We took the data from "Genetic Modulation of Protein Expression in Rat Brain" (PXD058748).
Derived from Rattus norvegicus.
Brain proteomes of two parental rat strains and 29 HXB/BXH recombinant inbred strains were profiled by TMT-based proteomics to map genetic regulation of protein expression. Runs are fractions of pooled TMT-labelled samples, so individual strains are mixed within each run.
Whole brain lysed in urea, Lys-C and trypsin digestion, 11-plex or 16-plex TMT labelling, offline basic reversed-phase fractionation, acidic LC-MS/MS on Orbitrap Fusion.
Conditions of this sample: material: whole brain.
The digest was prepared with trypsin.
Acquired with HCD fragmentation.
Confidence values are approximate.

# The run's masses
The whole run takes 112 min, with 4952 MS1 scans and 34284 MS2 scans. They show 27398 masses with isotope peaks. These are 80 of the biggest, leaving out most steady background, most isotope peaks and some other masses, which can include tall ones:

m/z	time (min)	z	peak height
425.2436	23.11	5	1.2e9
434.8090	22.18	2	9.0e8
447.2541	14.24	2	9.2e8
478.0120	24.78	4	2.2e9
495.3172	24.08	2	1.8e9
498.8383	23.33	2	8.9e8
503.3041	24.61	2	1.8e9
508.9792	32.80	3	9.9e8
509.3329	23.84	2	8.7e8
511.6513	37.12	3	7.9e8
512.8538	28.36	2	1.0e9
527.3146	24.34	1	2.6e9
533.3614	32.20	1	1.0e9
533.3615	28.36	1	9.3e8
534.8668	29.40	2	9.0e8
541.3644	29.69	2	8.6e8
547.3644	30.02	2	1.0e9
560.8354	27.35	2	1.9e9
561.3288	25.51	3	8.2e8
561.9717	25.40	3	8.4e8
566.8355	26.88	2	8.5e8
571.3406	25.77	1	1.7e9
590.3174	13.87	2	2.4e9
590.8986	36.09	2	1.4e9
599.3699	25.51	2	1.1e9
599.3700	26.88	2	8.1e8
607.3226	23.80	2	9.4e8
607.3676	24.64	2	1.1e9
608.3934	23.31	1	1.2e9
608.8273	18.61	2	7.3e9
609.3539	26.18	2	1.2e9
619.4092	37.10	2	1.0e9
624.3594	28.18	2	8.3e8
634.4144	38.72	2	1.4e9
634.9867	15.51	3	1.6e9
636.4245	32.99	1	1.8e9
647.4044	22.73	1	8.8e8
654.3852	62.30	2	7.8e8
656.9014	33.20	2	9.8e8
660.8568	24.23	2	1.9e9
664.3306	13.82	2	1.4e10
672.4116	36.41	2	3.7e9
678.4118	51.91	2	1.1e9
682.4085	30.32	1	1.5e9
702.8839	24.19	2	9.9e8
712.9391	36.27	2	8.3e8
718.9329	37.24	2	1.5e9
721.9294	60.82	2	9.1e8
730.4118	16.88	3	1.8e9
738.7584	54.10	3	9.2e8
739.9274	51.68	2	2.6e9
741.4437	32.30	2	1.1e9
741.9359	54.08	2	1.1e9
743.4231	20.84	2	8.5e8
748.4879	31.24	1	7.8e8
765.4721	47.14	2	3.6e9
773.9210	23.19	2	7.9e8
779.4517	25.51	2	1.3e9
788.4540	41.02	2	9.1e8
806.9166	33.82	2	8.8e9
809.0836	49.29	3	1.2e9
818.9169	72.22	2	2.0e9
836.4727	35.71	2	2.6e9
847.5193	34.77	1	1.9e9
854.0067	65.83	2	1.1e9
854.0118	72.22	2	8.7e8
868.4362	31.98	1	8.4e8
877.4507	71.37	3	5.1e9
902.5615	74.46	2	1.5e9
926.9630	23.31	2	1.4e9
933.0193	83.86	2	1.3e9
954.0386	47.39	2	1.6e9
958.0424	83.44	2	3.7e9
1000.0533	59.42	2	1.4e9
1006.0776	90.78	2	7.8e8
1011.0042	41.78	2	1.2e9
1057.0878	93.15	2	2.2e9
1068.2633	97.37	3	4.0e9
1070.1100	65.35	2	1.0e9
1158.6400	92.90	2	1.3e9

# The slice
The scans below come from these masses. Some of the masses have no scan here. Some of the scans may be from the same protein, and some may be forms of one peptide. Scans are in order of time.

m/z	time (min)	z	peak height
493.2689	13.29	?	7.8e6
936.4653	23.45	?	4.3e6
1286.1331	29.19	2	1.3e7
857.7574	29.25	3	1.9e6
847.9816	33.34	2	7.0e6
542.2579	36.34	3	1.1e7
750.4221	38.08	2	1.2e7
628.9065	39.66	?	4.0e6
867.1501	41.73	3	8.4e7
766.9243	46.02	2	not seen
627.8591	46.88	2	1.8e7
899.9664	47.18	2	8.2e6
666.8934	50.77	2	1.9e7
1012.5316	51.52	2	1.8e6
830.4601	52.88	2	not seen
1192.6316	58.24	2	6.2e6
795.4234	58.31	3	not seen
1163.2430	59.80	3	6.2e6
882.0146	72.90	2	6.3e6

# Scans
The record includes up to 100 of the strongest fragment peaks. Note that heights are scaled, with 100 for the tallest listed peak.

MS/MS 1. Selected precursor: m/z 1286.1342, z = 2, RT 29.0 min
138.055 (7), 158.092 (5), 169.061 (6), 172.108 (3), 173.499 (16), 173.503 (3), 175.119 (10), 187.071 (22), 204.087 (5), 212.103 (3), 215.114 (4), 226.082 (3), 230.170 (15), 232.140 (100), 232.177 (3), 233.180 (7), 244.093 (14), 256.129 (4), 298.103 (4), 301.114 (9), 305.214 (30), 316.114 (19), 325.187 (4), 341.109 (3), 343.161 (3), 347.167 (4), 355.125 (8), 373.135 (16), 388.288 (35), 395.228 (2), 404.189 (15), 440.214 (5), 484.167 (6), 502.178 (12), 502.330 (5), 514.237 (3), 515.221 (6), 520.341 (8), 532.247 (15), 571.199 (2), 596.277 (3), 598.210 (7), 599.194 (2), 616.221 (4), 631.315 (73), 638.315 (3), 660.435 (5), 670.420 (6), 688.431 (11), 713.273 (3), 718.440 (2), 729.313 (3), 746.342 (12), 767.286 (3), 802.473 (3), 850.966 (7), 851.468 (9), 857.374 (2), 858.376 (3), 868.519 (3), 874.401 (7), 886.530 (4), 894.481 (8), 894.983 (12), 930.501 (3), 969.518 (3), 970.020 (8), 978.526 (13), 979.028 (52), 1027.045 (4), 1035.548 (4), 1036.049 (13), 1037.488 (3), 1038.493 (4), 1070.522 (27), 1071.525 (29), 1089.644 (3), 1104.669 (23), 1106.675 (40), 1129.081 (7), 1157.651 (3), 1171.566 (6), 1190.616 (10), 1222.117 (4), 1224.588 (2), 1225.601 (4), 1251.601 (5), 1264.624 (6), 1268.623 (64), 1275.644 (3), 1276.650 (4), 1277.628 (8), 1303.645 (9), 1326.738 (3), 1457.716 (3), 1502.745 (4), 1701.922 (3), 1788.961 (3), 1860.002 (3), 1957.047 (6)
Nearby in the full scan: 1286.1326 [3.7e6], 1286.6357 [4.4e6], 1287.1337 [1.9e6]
First choice: [+42.0106]-SGEGENPASK[+304.2071]PTPVQDVQGDGR (prob. 99%)
Fragment annotation: y1-NH3 (158.092) | b2-H2O (169.061) | y1 (175.119) | b2 (187.071) | internal-NP (212.103) | y2-NH3 (215.114) | internal-EN-H2O (226.082) | y2 (232.140) | internal-EN (244.093) | internal-PAS (256.129) | b3-H2O (298.103) | internal-GEN (301.114) | whole tag (305.214) | b3 (316.114) | internal-PVQ (325.187) | internal-VQD (343.161) | y3 (347.167) | b4-H2O (355.125) | b4 (373.135) | internal-PTPV (395.228) | y4 (404.189) | internal-PVQD (440.214) | b5-H2O (484.167) | b5 (502.178) | internal-SK[+304.2071]-H2O (502.330) | y5-H2O (514.237) | y5-NH3 (515.221) | internal-SK[+304.2071] (520.341) | y5 (532.247) | b6-H2O (598.210) | b6-NH3 (599.194) | b6 (616.221) | y6 (631.315) | internal-PTPVQD (638.315) | internal-PASK[+304.2071] (688.431) | b7 (713.273) | internal-SK[+304.2071]PT (718.440) | y7-NH3 (729.313) | y7 (746.342) | b8-NH3 (767.286) | y13++ (850.966) | y13++ 13C (851.468) | y8-NH3 (857.374) | y8 (874.401) | internal-PASK[+304.2071]PT (886.530) | y14++ (894.481) | y14++ 13C (894.983) | y16-H2O++ (969.518) | y16-NH3++ (970.020) | y16++ (978.526) | y17++ (1035.548) | y10 (1070.522) | y10 13C (1071.525) | y11 (1171.566) | y12-NH3 (1251.601) | y12 (1268.623) | a10 (1275.644) | a10 13C (1276.650) | p-NH3++ (1277.628) | b10 (1303.645)

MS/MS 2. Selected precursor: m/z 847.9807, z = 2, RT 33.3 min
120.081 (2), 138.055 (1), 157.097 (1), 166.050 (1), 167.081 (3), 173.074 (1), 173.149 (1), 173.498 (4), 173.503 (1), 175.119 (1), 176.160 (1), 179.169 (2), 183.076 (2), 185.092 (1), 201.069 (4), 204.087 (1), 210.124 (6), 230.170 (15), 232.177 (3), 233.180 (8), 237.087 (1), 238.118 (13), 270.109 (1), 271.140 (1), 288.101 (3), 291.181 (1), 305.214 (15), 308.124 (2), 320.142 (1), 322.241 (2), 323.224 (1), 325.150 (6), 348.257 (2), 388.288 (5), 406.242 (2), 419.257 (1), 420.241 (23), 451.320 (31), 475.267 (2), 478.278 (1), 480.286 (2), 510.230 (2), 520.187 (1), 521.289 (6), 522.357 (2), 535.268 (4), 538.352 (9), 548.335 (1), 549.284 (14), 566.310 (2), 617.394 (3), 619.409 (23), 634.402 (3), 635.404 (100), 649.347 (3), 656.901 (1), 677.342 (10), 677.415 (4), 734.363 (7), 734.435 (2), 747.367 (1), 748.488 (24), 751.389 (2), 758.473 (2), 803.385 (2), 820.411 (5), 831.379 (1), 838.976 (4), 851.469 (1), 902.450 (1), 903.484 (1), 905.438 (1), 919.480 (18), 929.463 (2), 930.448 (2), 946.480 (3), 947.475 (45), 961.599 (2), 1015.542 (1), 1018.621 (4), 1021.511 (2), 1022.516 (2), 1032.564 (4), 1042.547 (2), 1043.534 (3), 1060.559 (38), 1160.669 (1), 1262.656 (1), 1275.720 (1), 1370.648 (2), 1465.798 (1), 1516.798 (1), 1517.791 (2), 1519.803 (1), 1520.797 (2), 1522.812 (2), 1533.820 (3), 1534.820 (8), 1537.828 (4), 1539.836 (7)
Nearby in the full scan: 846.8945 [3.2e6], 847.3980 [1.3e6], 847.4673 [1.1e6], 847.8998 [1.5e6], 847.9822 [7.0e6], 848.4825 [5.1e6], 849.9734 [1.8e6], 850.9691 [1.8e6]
First choice: [+304.2071]-DEQGNVLPSK[+304.2071] (prob. 99%)
Fragment annotation: internal-PS-CO (157.097) | internal-PS-H2O (167.081) | internal-PS (185.092) | internal-GNV (271.140) | whole tag (305.214) | b1 (420.241) | y1 (451.320) | a2 (521.289) | y2 (538.352) | b2 (549.284) | y3-H2O (617.394) | y3 (635.404) | a3 (649.347) | b3 (677.342) | b4 (734.363) | y4 (748.488) | b5-NH3 (831.379) | p-H2O++ (838.976) | a6 (919.480) | b6-H2O (929.463) | b6-NH3 (930.448) | b6 (947.475) | y6 (961.599) | y7 (1018.621) | a7 (1032.564) | b7-H2O (1042.547) | b7-NH3 (1043.534) | b7 (1060.559) | y9 (1275.720)

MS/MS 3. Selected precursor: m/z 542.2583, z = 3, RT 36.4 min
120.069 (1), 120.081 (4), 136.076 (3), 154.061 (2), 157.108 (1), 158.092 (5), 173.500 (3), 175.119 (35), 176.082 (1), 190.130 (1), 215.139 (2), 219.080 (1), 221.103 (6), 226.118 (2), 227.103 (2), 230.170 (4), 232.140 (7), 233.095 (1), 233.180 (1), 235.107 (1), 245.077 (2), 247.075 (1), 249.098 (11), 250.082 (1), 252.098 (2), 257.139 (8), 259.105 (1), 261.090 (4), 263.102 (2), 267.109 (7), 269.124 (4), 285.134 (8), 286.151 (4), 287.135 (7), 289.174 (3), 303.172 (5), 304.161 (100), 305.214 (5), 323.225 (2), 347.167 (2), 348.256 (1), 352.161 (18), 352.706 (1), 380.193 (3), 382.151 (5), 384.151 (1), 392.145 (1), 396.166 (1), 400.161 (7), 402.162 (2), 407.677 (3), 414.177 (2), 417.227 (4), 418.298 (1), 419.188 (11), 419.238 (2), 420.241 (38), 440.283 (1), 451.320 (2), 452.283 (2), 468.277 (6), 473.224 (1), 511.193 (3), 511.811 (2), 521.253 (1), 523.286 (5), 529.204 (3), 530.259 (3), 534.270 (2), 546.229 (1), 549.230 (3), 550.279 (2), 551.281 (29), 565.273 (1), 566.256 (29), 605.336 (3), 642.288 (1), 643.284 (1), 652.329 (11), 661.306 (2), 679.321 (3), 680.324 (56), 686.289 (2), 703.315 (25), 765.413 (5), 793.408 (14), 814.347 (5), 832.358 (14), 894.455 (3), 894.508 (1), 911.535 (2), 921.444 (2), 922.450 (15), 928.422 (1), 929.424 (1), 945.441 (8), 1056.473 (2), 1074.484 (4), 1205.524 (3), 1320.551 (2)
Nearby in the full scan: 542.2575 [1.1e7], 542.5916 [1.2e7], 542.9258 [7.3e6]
First choice: [+304.2071]-DMELEHFDER (prob. 99%)
Fragment annotation: imm(F) (120.081) | y1-H2O (157.108) | y1-NH3 (158.092) | y1 (175.119) | internal-ME-CO (233.095) | internal-FD-CO (235.107) | internal-DE (245.077) | internal-EH-H2O (249.098) | internal-HF-CO (257.139) | internal-ME (261.090) | internal-FD (263.102) | internal-EH (267.109) | internal-HF (285.134) | y2-H2O (286.151) | y2-NH3 (287.135) | y2 (304.161) | whole tag (305.214) | y5++ (352.161) | internal-LEH (380.193) | internal-FDE (392.145) | internal-EHF-H2O (396.166) | internal-HFD (400.161) | y3-NH3 (402.162) | y6-H2O++ (407.677) | internal-EHF (414.177) | y3 (419.188) | b1 (420.241) | y7++ (473.224) | b6-H2O++ (521.253) | a2 (523.286) | internal-EHFD (529.204) | b6++ (530.259) | y4-NH3 (549.230) | b2 (551.281) | y4 (566.256) | a3 (652.329) | b8++ (661.306) | b3 (680.324) | y5-NH3 (686.289) | y5 (703.315) | a4 (765.413) | b4 (793.408) | y6-H2O (814.347) | y6 (832.358) | a5 (894.455) | b5 (922.450) | y7-NH3 (928.422) | y7-NH3 13C (929.424) | y7 (945.441) | y8-H2O (1056.473) | y8 (1074.484) | y9 (1205.524)

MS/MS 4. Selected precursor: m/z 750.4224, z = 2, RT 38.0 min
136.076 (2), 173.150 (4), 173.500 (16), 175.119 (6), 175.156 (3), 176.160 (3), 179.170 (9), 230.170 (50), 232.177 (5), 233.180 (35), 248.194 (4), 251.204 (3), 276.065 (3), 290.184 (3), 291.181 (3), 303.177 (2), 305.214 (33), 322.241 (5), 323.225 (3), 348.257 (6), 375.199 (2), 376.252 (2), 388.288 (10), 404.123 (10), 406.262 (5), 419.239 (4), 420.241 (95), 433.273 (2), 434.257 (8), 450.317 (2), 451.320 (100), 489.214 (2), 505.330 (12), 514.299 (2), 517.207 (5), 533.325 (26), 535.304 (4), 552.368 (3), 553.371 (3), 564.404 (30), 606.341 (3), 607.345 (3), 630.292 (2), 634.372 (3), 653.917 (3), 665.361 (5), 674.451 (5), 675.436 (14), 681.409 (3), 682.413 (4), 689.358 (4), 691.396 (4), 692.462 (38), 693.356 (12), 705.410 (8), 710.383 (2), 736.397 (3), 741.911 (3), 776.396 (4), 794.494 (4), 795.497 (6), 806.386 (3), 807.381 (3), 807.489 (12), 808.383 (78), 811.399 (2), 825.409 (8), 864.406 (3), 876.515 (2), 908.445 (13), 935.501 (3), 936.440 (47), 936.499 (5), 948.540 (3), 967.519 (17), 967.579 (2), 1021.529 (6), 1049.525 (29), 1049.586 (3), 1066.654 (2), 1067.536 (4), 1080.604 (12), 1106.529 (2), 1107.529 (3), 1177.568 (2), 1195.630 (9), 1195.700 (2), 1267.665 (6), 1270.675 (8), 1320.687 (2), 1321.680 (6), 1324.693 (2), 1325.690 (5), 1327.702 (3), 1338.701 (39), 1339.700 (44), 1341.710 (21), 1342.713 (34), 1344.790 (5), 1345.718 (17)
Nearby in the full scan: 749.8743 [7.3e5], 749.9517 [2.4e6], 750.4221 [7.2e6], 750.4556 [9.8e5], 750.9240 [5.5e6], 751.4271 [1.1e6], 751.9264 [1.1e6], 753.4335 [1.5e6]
First choice: [+304.2071]-DIC[+57.0215]DQIK[+304.2071] (prob. 99%)
Fragment annotation: internal-C[+57.0215]D (276.065) | whole tag (305.214) | internal-C[+57.0215]DQ (404.123) | b1 (420.241) | y1 (451.320) | a2 (505.330) | internal-IC[+57.0215]DQ (517.207) | b2 (533.325) | y2 (564.404) | a3 (665.361) | y3-H2O (674.451) | y3-NH3 (675.436) | y3 (692.462) | b3 (693.356) | p-NH3++ (741.911) | y4 (807.489) | b4 (808.383) | a5 (908.445) | b5 (936.440) | y5 (967.519) | a6 (1021.529) | b6 (1049.525) | y6 (1080.604)

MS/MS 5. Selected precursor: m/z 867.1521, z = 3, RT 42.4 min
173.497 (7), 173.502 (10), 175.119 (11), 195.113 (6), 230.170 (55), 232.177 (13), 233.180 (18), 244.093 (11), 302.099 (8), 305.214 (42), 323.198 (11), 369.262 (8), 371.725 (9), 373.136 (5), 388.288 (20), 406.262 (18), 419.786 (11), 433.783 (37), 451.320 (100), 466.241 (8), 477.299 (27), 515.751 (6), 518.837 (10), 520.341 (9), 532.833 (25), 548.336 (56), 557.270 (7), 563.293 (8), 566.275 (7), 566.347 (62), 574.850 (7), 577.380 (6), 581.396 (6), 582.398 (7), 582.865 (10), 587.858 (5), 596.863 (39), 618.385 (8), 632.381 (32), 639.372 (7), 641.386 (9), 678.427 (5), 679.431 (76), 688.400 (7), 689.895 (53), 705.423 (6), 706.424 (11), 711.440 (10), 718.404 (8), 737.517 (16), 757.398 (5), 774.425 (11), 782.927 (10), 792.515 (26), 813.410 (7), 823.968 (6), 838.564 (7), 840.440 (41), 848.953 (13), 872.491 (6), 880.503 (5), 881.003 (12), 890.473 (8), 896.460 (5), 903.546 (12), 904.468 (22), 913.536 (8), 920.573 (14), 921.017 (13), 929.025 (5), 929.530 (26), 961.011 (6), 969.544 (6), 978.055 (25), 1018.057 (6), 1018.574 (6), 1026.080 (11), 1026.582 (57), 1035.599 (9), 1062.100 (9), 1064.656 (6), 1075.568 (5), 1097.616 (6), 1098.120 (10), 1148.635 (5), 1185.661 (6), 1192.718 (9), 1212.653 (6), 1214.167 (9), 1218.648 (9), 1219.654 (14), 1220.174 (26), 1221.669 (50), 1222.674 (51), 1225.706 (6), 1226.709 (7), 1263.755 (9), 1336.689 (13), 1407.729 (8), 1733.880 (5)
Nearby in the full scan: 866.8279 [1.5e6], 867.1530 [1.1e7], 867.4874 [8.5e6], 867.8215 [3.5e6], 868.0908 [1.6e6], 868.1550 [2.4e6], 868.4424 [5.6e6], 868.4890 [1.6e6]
First choice: [+304.2071]-K[+304.2071]EPTQADGEDQILDK[+304.2071] (prob. 99%)
Fragment annotation: internal-DQ (244.093) | internal-DGE (302.099) | whole tag (305.214) | b1++ (369.262) | internal-EDQ (373.136) | b2++ (433.783) | y1 (451.320) | b4++ (532.833) | y2-H2O (548.336) | y2 (566.347) | b5-H2O++ (587.858) | b5++ (596.863) | b6++ (632.381) | y3 (679.431) | b7++ (689.895) | b8++ (718.404) | b1 (737.517) | b9++ (782.927) | y4 (792.515) | a2 (838.564) | b10++ (840.440) | y5-NH3 (903.546) | b11++ (904.468) | y5 (920.573) | b12++ (961.011) | y6-NH3 (1018.574) | y6 (1035.599) | b4 (1064.656) | b5 (1192.718) | y8 (1221.669) | y8 13C (1222.674) | b6 (1263.755) | y9 (1336.689) | y10 (1407.729) | y13 (1733.880)

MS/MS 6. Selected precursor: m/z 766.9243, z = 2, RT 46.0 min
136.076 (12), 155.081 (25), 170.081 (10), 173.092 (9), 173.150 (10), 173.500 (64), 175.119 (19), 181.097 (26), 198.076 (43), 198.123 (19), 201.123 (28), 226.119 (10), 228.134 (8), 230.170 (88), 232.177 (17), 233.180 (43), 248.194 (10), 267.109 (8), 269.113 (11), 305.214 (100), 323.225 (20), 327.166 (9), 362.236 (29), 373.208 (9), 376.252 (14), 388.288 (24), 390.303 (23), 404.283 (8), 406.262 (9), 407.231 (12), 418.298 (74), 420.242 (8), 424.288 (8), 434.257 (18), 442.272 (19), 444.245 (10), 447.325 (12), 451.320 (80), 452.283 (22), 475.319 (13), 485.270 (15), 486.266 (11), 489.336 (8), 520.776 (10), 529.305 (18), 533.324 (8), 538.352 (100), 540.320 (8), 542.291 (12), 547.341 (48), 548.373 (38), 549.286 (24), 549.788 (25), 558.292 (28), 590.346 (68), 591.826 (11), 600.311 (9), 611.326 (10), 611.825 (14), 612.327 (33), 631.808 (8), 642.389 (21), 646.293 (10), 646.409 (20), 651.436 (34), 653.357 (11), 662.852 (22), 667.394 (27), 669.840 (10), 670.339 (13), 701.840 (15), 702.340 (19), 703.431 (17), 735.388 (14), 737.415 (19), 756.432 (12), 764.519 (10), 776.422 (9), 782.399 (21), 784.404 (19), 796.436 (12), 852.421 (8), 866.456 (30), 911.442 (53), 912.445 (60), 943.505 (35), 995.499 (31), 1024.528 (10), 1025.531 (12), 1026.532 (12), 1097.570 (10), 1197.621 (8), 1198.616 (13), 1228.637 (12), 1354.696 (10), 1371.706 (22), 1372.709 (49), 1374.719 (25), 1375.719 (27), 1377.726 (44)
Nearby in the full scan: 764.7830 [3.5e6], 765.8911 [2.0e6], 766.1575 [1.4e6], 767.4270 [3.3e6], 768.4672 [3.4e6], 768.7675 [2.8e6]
First choice: [+304.2071]-GLDFEESK[+304.2071] (prob. 99%)
Fragment annotation: whole tag (305.214) | b1 (362.236) | a2 (447.325) | y1 (451.320) | b2 (475.319) | y2 (538.352) | b3 (590.346) | y3 (667.394) | b4 (737.415) | y4 (796.436) | b5 (866.456) | y5 (943.505) | b6 (995.499)

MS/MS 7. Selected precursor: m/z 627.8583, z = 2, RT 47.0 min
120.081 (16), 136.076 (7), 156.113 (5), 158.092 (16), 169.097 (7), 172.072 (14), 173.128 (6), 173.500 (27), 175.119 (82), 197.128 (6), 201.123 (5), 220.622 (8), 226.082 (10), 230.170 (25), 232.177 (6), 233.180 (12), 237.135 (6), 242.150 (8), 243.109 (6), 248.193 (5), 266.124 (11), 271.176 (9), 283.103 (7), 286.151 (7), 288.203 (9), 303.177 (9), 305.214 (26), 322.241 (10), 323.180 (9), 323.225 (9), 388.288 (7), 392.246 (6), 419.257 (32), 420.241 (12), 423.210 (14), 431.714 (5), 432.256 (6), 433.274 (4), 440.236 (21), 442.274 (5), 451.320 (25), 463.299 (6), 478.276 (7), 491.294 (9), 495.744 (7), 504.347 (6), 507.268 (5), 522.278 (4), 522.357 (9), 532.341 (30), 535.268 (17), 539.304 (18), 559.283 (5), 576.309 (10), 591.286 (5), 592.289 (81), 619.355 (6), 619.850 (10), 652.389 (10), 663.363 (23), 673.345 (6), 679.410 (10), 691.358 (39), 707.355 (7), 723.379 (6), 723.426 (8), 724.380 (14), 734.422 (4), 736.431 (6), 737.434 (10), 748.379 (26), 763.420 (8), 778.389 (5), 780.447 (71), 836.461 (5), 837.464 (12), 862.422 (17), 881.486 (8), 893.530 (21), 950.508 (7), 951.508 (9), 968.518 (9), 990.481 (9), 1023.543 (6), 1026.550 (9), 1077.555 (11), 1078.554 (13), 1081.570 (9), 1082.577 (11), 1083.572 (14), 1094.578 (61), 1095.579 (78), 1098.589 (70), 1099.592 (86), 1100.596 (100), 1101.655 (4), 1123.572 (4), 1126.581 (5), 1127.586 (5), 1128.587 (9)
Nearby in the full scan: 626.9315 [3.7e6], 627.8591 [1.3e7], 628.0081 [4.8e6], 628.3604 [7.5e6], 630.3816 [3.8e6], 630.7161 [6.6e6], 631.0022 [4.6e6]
First choice: [+304.2071]-NLFGSGSLR (prob. 99%)
Fragment annotation: imm(F) (120.081) | y1-NH3 (158.092) | y1 (175.119) | y2-NH3 (271.176) | y2 (288.203) | whole tag (305.214) | b1 (419.257) | y4 (432.256) | a2 (504.347) | b2 (532.341) | y6-NH3 (559.283) | y6 (576.309) | b3 (679.410) | y7 (723.379) | b4 (736.431) | y8 (836.461)

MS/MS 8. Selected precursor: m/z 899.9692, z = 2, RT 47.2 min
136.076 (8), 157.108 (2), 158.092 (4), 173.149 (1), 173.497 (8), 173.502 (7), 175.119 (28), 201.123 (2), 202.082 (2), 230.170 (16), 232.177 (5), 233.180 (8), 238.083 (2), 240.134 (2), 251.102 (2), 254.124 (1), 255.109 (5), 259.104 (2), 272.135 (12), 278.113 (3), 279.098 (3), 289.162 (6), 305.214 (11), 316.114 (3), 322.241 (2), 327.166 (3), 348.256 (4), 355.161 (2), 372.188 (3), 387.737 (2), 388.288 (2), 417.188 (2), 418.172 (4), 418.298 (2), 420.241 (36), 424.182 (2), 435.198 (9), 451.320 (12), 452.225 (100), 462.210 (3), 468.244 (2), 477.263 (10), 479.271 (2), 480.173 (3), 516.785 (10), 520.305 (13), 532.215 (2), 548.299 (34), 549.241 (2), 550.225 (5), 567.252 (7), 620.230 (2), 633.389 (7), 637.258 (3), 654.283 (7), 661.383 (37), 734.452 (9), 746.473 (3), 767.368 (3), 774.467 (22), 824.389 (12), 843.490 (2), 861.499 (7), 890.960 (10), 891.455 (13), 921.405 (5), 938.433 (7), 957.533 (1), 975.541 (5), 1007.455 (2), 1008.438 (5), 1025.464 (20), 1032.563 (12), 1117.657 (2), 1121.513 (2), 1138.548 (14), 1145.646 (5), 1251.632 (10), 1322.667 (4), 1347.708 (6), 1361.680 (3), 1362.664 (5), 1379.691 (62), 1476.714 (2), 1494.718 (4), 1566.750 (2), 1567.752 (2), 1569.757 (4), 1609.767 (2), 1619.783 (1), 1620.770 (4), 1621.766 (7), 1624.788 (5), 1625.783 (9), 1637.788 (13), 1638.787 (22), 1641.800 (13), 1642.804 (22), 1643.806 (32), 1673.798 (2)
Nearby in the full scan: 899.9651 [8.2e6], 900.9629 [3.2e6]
First choice: [+304.2071]-DGALLSNGISDYNR (prob. 99%)
Fragment annotation: imm(Y) (136.076) | y1-H2O (157.108) | y1-NH3 (158.092) | y1 (175.119) | internal-LS (201.123) | internal-SN (202.082) | internal-DY-CO (251.102) | internal-SNG (259.104) | y2-NH3 (272.135) | internal-YN (278.113) | internal-DY (279.098) | y2 (289.162) | whole tag (305.214) | internal-LSNG (372.188) | b1 (420.241) | y3-NH3 (435.198) | y3 (452.225) | b2 (477.263) | internal-SDYN (480.173) | a3 (520.305) | b3 (548.299) | y4-H2O (549.241) | y4-NH3 (550.225) | y4 (567.252) | a4 (633.389) | y5-NH3 (637.258) | y5 (654.283) | b4 (661.383) | a5 (746.473) | y6 (767.368) | b5 (774.467) | y7 (824.389) | b6-H2O (843.490) | b6 (861.499) | p-H2O++ (890.960) | p-NH3++ (891.455) | y8-NH3 (921.405) | y8 (938.433) | b7-H2O (957.533) | b7 (975.541) | y9-H2O (1007.455) | y9-NH3 (1008.438) | y9 (1025.464) | b8 (1032.563) | a9 (1117.657) | y10-NH3 (1121.513) | y10 (1138.548) | b9 (1145.646) | y11 (1251.632) | y12 (1322.667) | b11 (1347.708) | y13-H2O (1361.680) | y13-NH3 (1362.664) | y13 (1379.691)

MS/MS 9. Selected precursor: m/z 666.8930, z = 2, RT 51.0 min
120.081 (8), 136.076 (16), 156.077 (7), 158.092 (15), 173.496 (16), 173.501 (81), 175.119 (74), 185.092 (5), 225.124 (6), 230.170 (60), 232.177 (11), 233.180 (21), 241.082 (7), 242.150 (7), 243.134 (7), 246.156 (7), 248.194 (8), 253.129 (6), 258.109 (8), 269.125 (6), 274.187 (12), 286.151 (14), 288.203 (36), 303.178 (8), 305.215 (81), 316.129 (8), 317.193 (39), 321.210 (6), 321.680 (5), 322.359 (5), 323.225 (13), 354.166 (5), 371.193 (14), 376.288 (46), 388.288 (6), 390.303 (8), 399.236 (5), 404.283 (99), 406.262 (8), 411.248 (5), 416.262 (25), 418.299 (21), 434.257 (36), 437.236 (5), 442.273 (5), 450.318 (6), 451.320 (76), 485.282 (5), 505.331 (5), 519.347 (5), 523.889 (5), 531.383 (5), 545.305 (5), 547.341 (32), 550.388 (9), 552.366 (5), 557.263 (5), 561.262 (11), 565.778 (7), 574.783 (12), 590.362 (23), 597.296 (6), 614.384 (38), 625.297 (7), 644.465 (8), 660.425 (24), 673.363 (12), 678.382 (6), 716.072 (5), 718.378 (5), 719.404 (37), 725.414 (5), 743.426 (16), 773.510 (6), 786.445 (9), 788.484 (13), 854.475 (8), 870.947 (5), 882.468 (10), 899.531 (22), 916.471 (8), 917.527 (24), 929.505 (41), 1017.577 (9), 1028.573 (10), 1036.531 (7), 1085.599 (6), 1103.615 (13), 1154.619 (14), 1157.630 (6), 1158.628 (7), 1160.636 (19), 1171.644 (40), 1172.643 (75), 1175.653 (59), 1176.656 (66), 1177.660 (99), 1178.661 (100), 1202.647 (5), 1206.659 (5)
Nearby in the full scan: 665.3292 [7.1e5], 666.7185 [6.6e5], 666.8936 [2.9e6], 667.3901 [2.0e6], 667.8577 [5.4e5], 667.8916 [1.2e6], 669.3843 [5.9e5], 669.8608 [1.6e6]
First choice: [+304.2071]-EILQEIQR (prob. 75%) or [+304.2071]-ELIQEIQR (prob. 20%)
Fragment annotation under the best match: y1-NH3 (158.092) | y1 (175.119) | y2-NH3 (286.151) | y2 (303.178) | whole tag (305.215) | y3-NH3 (399.236) | a1 (406.262) | y3 (416.262) | b1 (434.257) | a2 (519.347) | y4 (545.305) | b2 (547.341) | b3 (660.425) | y5 (673.363) | y6 (786.445) | b4 (788.484) | y7 (899.531) | b5 (917.527)
Likely co-fragmented peptide: [+304.2071]-LLLEEDAAR/2 at m/z 667.39, with y2 (246.156) | y3 (317.193) | b2 (531.383) | y5 (561.262) | b3 (644.465) | b4 (773.510) | y8 (916.471) | b6 (1017.577)

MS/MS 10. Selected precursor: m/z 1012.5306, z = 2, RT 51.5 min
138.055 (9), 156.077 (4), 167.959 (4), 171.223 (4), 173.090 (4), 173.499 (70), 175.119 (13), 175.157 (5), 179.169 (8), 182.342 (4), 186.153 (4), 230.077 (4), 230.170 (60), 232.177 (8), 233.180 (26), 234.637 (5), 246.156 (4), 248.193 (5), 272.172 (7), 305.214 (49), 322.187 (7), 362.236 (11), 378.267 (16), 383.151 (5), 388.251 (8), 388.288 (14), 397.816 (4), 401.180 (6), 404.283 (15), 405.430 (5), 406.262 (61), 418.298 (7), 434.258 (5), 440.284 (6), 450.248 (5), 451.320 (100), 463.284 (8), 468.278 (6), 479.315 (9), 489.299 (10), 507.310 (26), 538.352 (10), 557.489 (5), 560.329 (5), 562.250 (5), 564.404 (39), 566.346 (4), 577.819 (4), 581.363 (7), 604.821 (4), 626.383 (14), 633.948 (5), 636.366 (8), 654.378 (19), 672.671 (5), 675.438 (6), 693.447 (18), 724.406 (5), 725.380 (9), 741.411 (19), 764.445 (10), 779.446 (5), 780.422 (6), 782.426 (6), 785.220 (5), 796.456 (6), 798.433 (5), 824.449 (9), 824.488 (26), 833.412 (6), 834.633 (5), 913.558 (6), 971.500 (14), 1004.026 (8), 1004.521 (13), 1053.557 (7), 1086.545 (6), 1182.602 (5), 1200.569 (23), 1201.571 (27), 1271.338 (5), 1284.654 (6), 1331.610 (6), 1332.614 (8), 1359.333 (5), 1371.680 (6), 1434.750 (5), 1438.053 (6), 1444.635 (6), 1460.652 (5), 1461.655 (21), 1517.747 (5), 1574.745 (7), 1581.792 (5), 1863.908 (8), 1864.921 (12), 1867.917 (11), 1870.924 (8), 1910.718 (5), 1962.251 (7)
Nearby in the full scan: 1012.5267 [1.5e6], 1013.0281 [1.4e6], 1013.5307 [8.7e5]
First choice: [+304.2071]-TTFSTENDMEIK[+304.2071] (prob. 99%)
Fragment annotation: whole tag (305.214) | a1 (378.267) | b1 (406.262) | y1 (451.320) | a2 (479.315) | b2-H2O (489.299) | b2 (507.310) | y2 (564.404) | a3 (626.383) | b3-H2O (636.366) | b3 (654.378) | y3-H2O (675.438) | y3 (693.447) | b4 (741.411) | b5-H2O (824.449) | y4 (824.488) | b6 (971.500) | y6 (1053.557) | y7 (1182.602) | b8 (1200.569) | b8 13C (1201.571) | b9 (1331.610) | b9 13C (1332.614) | b10 (1460.652) | y10 (1517.747)

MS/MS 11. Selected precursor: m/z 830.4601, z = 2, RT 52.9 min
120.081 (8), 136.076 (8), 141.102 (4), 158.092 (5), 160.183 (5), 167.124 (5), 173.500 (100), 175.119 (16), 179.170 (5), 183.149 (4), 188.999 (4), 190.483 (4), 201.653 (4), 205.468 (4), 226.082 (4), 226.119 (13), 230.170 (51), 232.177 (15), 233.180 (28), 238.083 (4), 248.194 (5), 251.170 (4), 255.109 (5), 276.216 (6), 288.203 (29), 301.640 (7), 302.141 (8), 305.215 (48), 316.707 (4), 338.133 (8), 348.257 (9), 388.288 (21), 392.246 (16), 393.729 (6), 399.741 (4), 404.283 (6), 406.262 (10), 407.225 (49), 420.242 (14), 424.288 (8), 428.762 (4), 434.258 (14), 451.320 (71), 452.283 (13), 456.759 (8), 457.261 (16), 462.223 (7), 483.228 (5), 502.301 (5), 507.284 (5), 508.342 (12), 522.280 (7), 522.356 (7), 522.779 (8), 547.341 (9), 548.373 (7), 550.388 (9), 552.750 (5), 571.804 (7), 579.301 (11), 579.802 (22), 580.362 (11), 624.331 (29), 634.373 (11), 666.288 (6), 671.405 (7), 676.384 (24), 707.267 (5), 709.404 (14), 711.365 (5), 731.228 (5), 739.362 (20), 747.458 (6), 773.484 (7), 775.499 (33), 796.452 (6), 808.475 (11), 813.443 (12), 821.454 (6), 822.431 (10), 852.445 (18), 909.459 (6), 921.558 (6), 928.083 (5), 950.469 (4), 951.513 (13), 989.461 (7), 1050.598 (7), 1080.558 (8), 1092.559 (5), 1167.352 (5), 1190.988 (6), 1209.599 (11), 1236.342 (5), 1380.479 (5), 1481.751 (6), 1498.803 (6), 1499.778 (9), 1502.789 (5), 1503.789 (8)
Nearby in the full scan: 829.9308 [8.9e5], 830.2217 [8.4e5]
First choice: [+304.2071]-SMSELVEEK[+304.2071] (prob. 99%)
Fragment annotation: whole tag (305.215) | b1 (392.246) | y1 (451.320) | y2 (580.362) | y3 (709.404) | a4 (711.365) | b4 (739.362) | y4 (808.475) | p-H2O++ (821.454) | b5 (852.445) | y5 (921.558) | b6 (951.513) | y6 (1050.598) | b7 (1080.558) | b8 (1209.599)

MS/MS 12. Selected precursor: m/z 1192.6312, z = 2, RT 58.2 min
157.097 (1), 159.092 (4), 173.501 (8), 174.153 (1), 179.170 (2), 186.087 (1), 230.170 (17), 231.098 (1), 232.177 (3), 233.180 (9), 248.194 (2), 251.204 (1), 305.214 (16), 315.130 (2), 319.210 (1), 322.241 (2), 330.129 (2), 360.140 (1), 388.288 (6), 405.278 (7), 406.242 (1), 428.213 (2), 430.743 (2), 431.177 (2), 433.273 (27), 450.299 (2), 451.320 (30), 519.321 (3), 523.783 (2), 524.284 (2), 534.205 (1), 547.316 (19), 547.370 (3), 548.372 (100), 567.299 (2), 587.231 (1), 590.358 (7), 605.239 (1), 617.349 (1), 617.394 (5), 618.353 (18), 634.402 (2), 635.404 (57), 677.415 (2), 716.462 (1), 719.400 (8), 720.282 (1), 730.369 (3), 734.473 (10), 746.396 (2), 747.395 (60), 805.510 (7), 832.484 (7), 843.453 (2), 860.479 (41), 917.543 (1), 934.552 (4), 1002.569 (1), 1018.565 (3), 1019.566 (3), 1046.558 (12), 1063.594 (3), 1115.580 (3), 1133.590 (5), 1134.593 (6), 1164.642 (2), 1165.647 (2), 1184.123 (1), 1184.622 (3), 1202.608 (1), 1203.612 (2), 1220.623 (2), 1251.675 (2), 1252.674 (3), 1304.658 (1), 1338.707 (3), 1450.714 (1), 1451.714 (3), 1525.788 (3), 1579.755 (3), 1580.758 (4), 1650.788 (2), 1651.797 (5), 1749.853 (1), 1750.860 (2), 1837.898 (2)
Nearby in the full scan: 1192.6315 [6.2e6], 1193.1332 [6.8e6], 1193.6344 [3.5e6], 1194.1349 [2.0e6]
First choice: [+304.2071]-QNAEIWSSTEEAVSPK[+304.2071] (prob. 99%)
Fragment annotation: imm(W) (159.092) | internal-NA (186.087) | internal-TE (231.098) | whole tag (305.214) | internal-NAE (315.130) | internal-EEA (330.129) | internal-TEE (360.140) | a1 (405.278) | internal-NAEI (428.213) | internal-TEEA (431.177) | b1 (433.273) | y1 (451.320) | a2 (519.321) | b2 (547.316) | y2 (548.372) | a3 (590.358) | y3-H2O (617.394) | b3 (618.353) | y3 (635.404) | y4-H2O (716.462) | a4 (719.400) | b4-NH3 (730.369) | y4 (734.473) | b4 (747.395) | y5 (805.510) | a5 (832.484) | b5-NH3 (843.453) | b5 (860.479) | y6 (934.552) | a6 (1018.565) | a6 13C (1019.566) | b6 (1046.558) | y7 (1063.594) | b7-H2O (1115.580) | b7 (1133.590) | b7 13C (1134.593) | y8 (1164.642) | y8 13C (1165.647) | p-NH3++ (1184.123) | p-NH3++ 13C (1184.622) | b8-H2O (1202.608) | b8 (1220.623) | y9 (1251.675) | y9 13C (1252.674) | y10 (1338.707) | b10 (1450.714) | b11 (1579.755) | b11 13C (1580.758) | b12 (1650.788) | b13 (1749.853)

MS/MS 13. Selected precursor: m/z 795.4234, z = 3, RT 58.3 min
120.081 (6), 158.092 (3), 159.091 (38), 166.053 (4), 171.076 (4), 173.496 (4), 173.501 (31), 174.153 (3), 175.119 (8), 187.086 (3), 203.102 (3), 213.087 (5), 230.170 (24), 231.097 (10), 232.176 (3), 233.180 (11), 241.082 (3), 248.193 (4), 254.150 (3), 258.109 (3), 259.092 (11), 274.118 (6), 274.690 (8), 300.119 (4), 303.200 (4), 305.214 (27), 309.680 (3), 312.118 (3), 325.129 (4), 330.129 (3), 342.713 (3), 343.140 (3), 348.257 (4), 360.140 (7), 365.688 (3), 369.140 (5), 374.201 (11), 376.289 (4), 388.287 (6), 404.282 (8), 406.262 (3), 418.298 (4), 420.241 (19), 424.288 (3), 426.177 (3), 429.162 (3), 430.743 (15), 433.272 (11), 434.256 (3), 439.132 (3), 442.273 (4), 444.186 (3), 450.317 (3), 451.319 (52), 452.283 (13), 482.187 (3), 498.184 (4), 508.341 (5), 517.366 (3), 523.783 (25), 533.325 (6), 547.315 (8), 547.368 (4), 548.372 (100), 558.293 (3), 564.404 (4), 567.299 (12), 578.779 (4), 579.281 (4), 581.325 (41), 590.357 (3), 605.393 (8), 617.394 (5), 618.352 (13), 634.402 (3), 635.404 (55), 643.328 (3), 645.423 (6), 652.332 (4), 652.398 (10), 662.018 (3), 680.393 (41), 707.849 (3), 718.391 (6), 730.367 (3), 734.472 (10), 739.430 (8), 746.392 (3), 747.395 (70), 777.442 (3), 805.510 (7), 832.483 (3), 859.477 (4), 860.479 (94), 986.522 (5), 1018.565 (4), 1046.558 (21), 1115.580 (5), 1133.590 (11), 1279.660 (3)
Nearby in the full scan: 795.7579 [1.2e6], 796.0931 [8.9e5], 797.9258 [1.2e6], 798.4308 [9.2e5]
The same neutral mass as scan 12, in a different charge state and at about the same time. Recurring here: scan 12's b5, b6, b7, y1, y2, y3, y4 and y5.
First choice: [+304.2071]-QNAEIWSSTEEAVSPK[+304.2071] (prob. 99%)
Fragment annotation: imm(W) (159.091) | internal-TE-CO (203.102) | internal-TE-H2O (213.087) | internal-TE (231.097) | internal-EE-H2O (241.082) | internal-EE (259.092) | internal-WS (274.118) | y2++ (274.690) | whole tag (305.214) | internal-EEA-H2O (312.118) | internal-EEA (330.129) | internal-TEE (360.140) | b1 (433.272) | y1 (451.319) | y7-NH3++ (523.783) | b2 (547.315) | y2 (548.372) | a3 (590.357) | y3-H2O (617.394) | b3 (618.352) | y3 (635.404) | b4-NH3 (730.367) | y4 (734.472) | b4 (747.395) | y5 (805.510) | a5 (832.483) | b5 (860.479) | a6 (1018.565) | b6 (1046.558) | b7-H2O (1115.580) | b7 (1133.590)

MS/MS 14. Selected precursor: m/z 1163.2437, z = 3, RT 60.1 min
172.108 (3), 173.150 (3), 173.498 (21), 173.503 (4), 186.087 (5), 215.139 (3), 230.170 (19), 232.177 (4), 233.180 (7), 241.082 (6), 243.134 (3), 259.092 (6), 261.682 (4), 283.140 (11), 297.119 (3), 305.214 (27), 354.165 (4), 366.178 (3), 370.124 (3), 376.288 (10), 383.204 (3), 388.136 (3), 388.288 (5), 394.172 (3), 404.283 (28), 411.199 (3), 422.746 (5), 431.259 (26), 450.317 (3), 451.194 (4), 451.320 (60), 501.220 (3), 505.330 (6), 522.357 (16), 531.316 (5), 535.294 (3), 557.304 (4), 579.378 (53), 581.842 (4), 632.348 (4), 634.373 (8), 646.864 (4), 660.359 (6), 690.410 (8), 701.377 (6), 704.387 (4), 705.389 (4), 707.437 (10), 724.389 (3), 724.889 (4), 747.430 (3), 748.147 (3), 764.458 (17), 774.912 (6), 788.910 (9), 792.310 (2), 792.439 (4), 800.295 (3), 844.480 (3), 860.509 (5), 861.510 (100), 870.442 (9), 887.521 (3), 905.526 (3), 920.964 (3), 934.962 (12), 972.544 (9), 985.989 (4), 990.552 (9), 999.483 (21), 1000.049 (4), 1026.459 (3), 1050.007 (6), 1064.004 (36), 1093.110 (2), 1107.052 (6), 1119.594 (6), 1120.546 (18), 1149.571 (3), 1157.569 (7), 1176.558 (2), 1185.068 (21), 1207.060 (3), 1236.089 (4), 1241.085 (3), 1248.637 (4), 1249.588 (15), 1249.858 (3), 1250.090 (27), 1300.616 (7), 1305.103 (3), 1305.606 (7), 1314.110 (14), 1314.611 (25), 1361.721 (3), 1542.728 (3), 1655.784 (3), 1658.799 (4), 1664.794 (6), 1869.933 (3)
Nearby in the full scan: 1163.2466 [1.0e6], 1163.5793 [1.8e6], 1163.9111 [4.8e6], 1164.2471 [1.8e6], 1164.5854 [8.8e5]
First choice: [+304.2071]-VTEGTIREEQEYEEELEEEPGQGAK[+304.2071] (prob. 99%)
Fragment annotation: internal-GQ (186.087) | internal-TI (215.139) | internal-EE-H2O (241.082) | internal-EL (243.134) | internal-EE (259.092) | y2++ (261.682) | internal-PGQ (283.140) | whole tag (305.214) | internal-EEE-H2O (370.124) | a1 (376.288) | internal-EEE (388.136) | b1 (404.283) | internal-PGQGA (411.199) | y6-NH3++ (422.746) | y6++ (431.259) | y1 (451.320) | internal-EEEL (501.220) | b2 (505.330) | y2 (522.357) | b7++ (531.316) | y3 (579.378) | b3 (634.373) | b9++ (660.359) | y4-NH3 (690.410) | y4 (707.437) | b10++ (724.389) | b10++ 13C (724.889) | y5-NH3 (747.430) | y5 (764.458) | b11++ (788.910) | b5 (792.439) | y6-NH3 (844.480) | y6 (861.510) | b12++ (870.442) | b6-H2O (887.521) | b6 (905.526) | b13++ (934.962) | y7-H2O (972.544) | y7 (990.552) | b14++ (999.483) | b15++ (1064.004) | y8 (1119.594) | b16++ (1120.546) | p-NH3+++ (1157.569) | b17-NH3++ (1176.558) | b17++ (1185.068) | b18-NH3++ (1241.085) | y9 (1248.637) | b18++ (1249.588) | b18++ 13C (1250.090) | b19-H2O++ (1305.103) | b19-NH3++ (1305.606) | b19++ (1314.110) | b19++ 13C (1314.611) | y10 (1361.721) | y24++ (1542.728)

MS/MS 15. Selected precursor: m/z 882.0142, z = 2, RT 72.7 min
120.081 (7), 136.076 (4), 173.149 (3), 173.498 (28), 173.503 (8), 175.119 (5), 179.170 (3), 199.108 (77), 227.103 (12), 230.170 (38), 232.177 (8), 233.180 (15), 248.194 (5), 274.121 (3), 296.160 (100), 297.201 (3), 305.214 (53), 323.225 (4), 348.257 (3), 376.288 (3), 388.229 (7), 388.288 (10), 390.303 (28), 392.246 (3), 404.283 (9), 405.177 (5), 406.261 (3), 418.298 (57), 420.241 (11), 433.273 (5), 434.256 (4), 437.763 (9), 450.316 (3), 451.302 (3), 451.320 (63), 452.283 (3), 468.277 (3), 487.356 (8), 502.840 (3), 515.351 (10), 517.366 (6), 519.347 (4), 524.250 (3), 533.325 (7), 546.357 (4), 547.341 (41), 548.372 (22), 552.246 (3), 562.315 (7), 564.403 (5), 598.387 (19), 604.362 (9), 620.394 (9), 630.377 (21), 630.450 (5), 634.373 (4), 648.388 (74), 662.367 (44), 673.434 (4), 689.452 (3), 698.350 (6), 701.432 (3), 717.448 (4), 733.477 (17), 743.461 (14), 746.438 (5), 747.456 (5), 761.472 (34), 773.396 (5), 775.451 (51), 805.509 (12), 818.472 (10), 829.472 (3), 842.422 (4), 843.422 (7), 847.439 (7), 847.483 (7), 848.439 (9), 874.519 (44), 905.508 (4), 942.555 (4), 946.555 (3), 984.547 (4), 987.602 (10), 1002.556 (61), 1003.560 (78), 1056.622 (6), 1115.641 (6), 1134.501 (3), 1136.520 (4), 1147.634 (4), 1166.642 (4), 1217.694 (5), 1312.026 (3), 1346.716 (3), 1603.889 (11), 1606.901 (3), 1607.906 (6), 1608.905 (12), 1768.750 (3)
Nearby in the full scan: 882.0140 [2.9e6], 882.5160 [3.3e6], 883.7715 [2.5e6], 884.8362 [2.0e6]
First choice: [+304.2071]-IETIPSGYFK[+304.2071] (prob. 99%)
Fragment annotation: imm(F) (120.081) | imm(Y) (136.076) | whole tag (305.214) | a1 (390.303) | internal-PSGY (405.177) | b1 (418.298) | y1 (451.320) | a2 (519.347) | b2 (547.341) | internal-PSGYF (552.246) | y2 (598.387) | a3 (620.394) | b3-H2O (630.377) | b3 (648.388) | a4 (733.477) | b4-H2O (743.461) | b4 (761.472) | y4 (818.472) | y5 (905.508) | y6-H2O (984.547) | y6 (1002.556) | y6 13C (1003.560) | y7 (1115.641) | b8-H2O (1147.634)

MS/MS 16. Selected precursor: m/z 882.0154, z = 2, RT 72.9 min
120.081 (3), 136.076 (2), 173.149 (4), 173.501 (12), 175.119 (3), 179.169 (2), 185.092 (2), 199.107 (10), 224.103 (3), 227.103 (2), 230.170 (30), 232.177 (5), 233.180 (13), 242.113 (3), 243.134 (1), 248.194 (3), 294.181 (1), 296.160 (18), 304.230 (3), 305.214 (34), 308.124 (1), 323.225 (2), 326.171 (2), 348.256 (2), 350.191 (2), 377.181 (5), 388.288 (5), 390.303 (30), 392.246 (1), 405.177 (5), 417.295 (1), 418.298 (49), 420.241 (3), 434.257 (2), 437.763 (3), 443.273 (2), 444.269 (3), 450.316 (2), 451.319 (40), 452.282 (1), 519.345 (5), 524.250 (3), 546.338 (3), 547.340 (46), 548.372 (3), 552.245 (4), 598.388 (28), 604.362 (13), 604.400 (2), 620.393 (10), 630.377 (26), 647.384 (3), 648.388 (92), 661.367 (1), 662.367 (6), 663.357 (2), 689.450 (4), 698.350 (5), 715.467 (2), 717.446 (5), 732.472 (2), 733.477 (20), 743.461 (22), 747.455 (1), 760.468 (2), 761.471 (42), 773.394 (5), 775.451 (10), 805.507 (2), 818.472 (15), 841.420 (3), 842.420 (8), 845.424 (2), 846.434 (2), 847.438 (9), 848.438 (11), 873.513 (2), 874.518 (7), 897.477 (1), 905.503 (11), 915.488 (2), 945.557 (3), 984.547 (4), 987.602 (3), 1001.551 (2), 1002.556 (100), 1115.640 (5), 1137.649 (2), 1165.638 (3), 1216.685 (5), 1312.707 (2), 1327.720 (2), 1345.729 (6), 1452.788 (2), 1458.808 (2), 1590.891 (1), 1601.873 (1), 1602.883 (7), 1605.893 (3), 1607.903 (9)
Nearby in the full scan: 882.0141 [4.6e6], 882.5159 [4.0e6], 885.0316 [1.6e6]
Same precursor as scan 15 and at about the same time. Shared peaks include scan 15's b3, b4, y1, y2, y4, y5, y6 and y7.
First choice: [+304.2071]-IETIPSGYFK[+304.2071] (prob. 99%)
Fragment annotation: imm(F) (120.081) | imm(Y) (136.076) | internal-PS (185.092) | internal-PSG-H2O (224.103) | internal-PSG (242.113) | whole tag (305.214) | internal-SGY (308.124) | a1 (390.303) | internal-PSGY (405.177) | b1 (418.298) | y1 (451.319) | a2 (519.345) | b2 (547.340) | internal-PSGYF (552.245) | y2 (598.388) | a3 (620.393) | b3-H2O (630.377) | b3 (648.388) | a4 (733.477) | b4-H2O (743.461) | b4 (761.471) | y4 (818.472) | y5 (905.503) | b6 (945.557) | y6-H2O (984.547) | y6 (1002.556) | y7 (1115.640) | a8 (1137.649) | b8 (1165.638) | y8 (1216.685) | b9 (1312.707) | y9-H2O (1327.720) | y9 (1345.729)

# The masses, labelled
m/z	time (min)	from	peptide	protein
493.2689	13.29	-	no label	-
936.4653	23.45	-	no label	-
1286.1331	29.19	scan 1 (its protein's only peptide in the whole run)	[+42.0106]-SGEGENPASK[+304.2071]PTPVQDVQGDGR	Pafah1b3 (rests on one peptide)
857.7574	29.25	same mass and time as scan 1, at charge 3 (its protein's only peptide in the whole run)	[+42.0106]-SGEGENPASK[+304.2071]PTPVQDVQGDGR	Pafah1b3 (rests on one peptide)
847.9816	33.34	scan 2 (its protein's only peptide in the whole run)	[+304.2071]-DEQGNVLPSK[+304.2071]	Akr1b10 (rests on one peptide)
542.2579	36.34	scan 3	[+304.2071]-DMELEHFDER	Dclk1
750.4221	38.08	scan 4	[+304.2071]-DIC[+57.0215]DQIK[+304.2071]	Sorbs2
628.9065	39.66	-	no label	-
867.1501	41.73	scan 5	[+304.2071]-K[+304.2071]EPTQADGEDQILDK[+304.2071]	Epb41l2
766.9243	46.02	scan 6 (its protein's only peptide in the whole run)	[+304.2071]-GLDFEESK[+304.2071]	Tmem132d (rests on one peptide)
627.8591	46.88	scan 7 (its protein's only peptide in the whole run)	[+304.2071]-NLFGSGSLR	Kif1a (rests on one peptide)
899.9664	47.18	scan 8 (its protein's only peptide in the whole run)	[+304.2071]-DGALLSNGISDYNR	Sdk2 (rests on one peptide)
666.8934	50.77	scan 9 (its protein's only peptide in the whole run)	[+304.2071]-EILQEIQR (I or L uncertain)	Rabep2 (or a close relative) (rests on one peptide)
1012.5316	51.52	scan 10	[+304.2071]-TTFSTENDMEIK[+304.2071]	Rb1cc1
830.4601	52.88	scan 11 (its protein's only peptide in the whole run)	[+304.2071]-SMSELVEEK[+304.2071]	Sphkap (rests on one peptide)
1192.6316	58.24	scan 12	[+304.2071]-QNAEIWSSTEEAVSPK[+304.2071]	Sorbs2
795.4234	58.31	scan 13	[+304.2071]-QNAEIWSSTEEAVSPK[+304.2071]	Sorbs2
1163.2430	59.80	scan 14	[+304.2071]-VTEGTIREEQEYEEELEEEPGQGAK[+304.2071]	Epb41l2
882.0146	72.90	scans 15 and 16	[+304.2071]-IETIPSGYFK[+304.2071]	Prelp

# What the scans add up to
- Scans 4, 12 and 13: 2 peptides of Sorbin and SH3 domain-containing protein 2 (Sorbs2, O35413). These scans cover residues 458-473 and 831-837 of its 1196 residues.
- Scans 5 and 14: 2 peptides of Erythrocyte membrane protein band 4.1-like 2 (Epb41l2, A0A0G2K162). These scans cover residues 100-114 and 805-829 of its 1048 residues.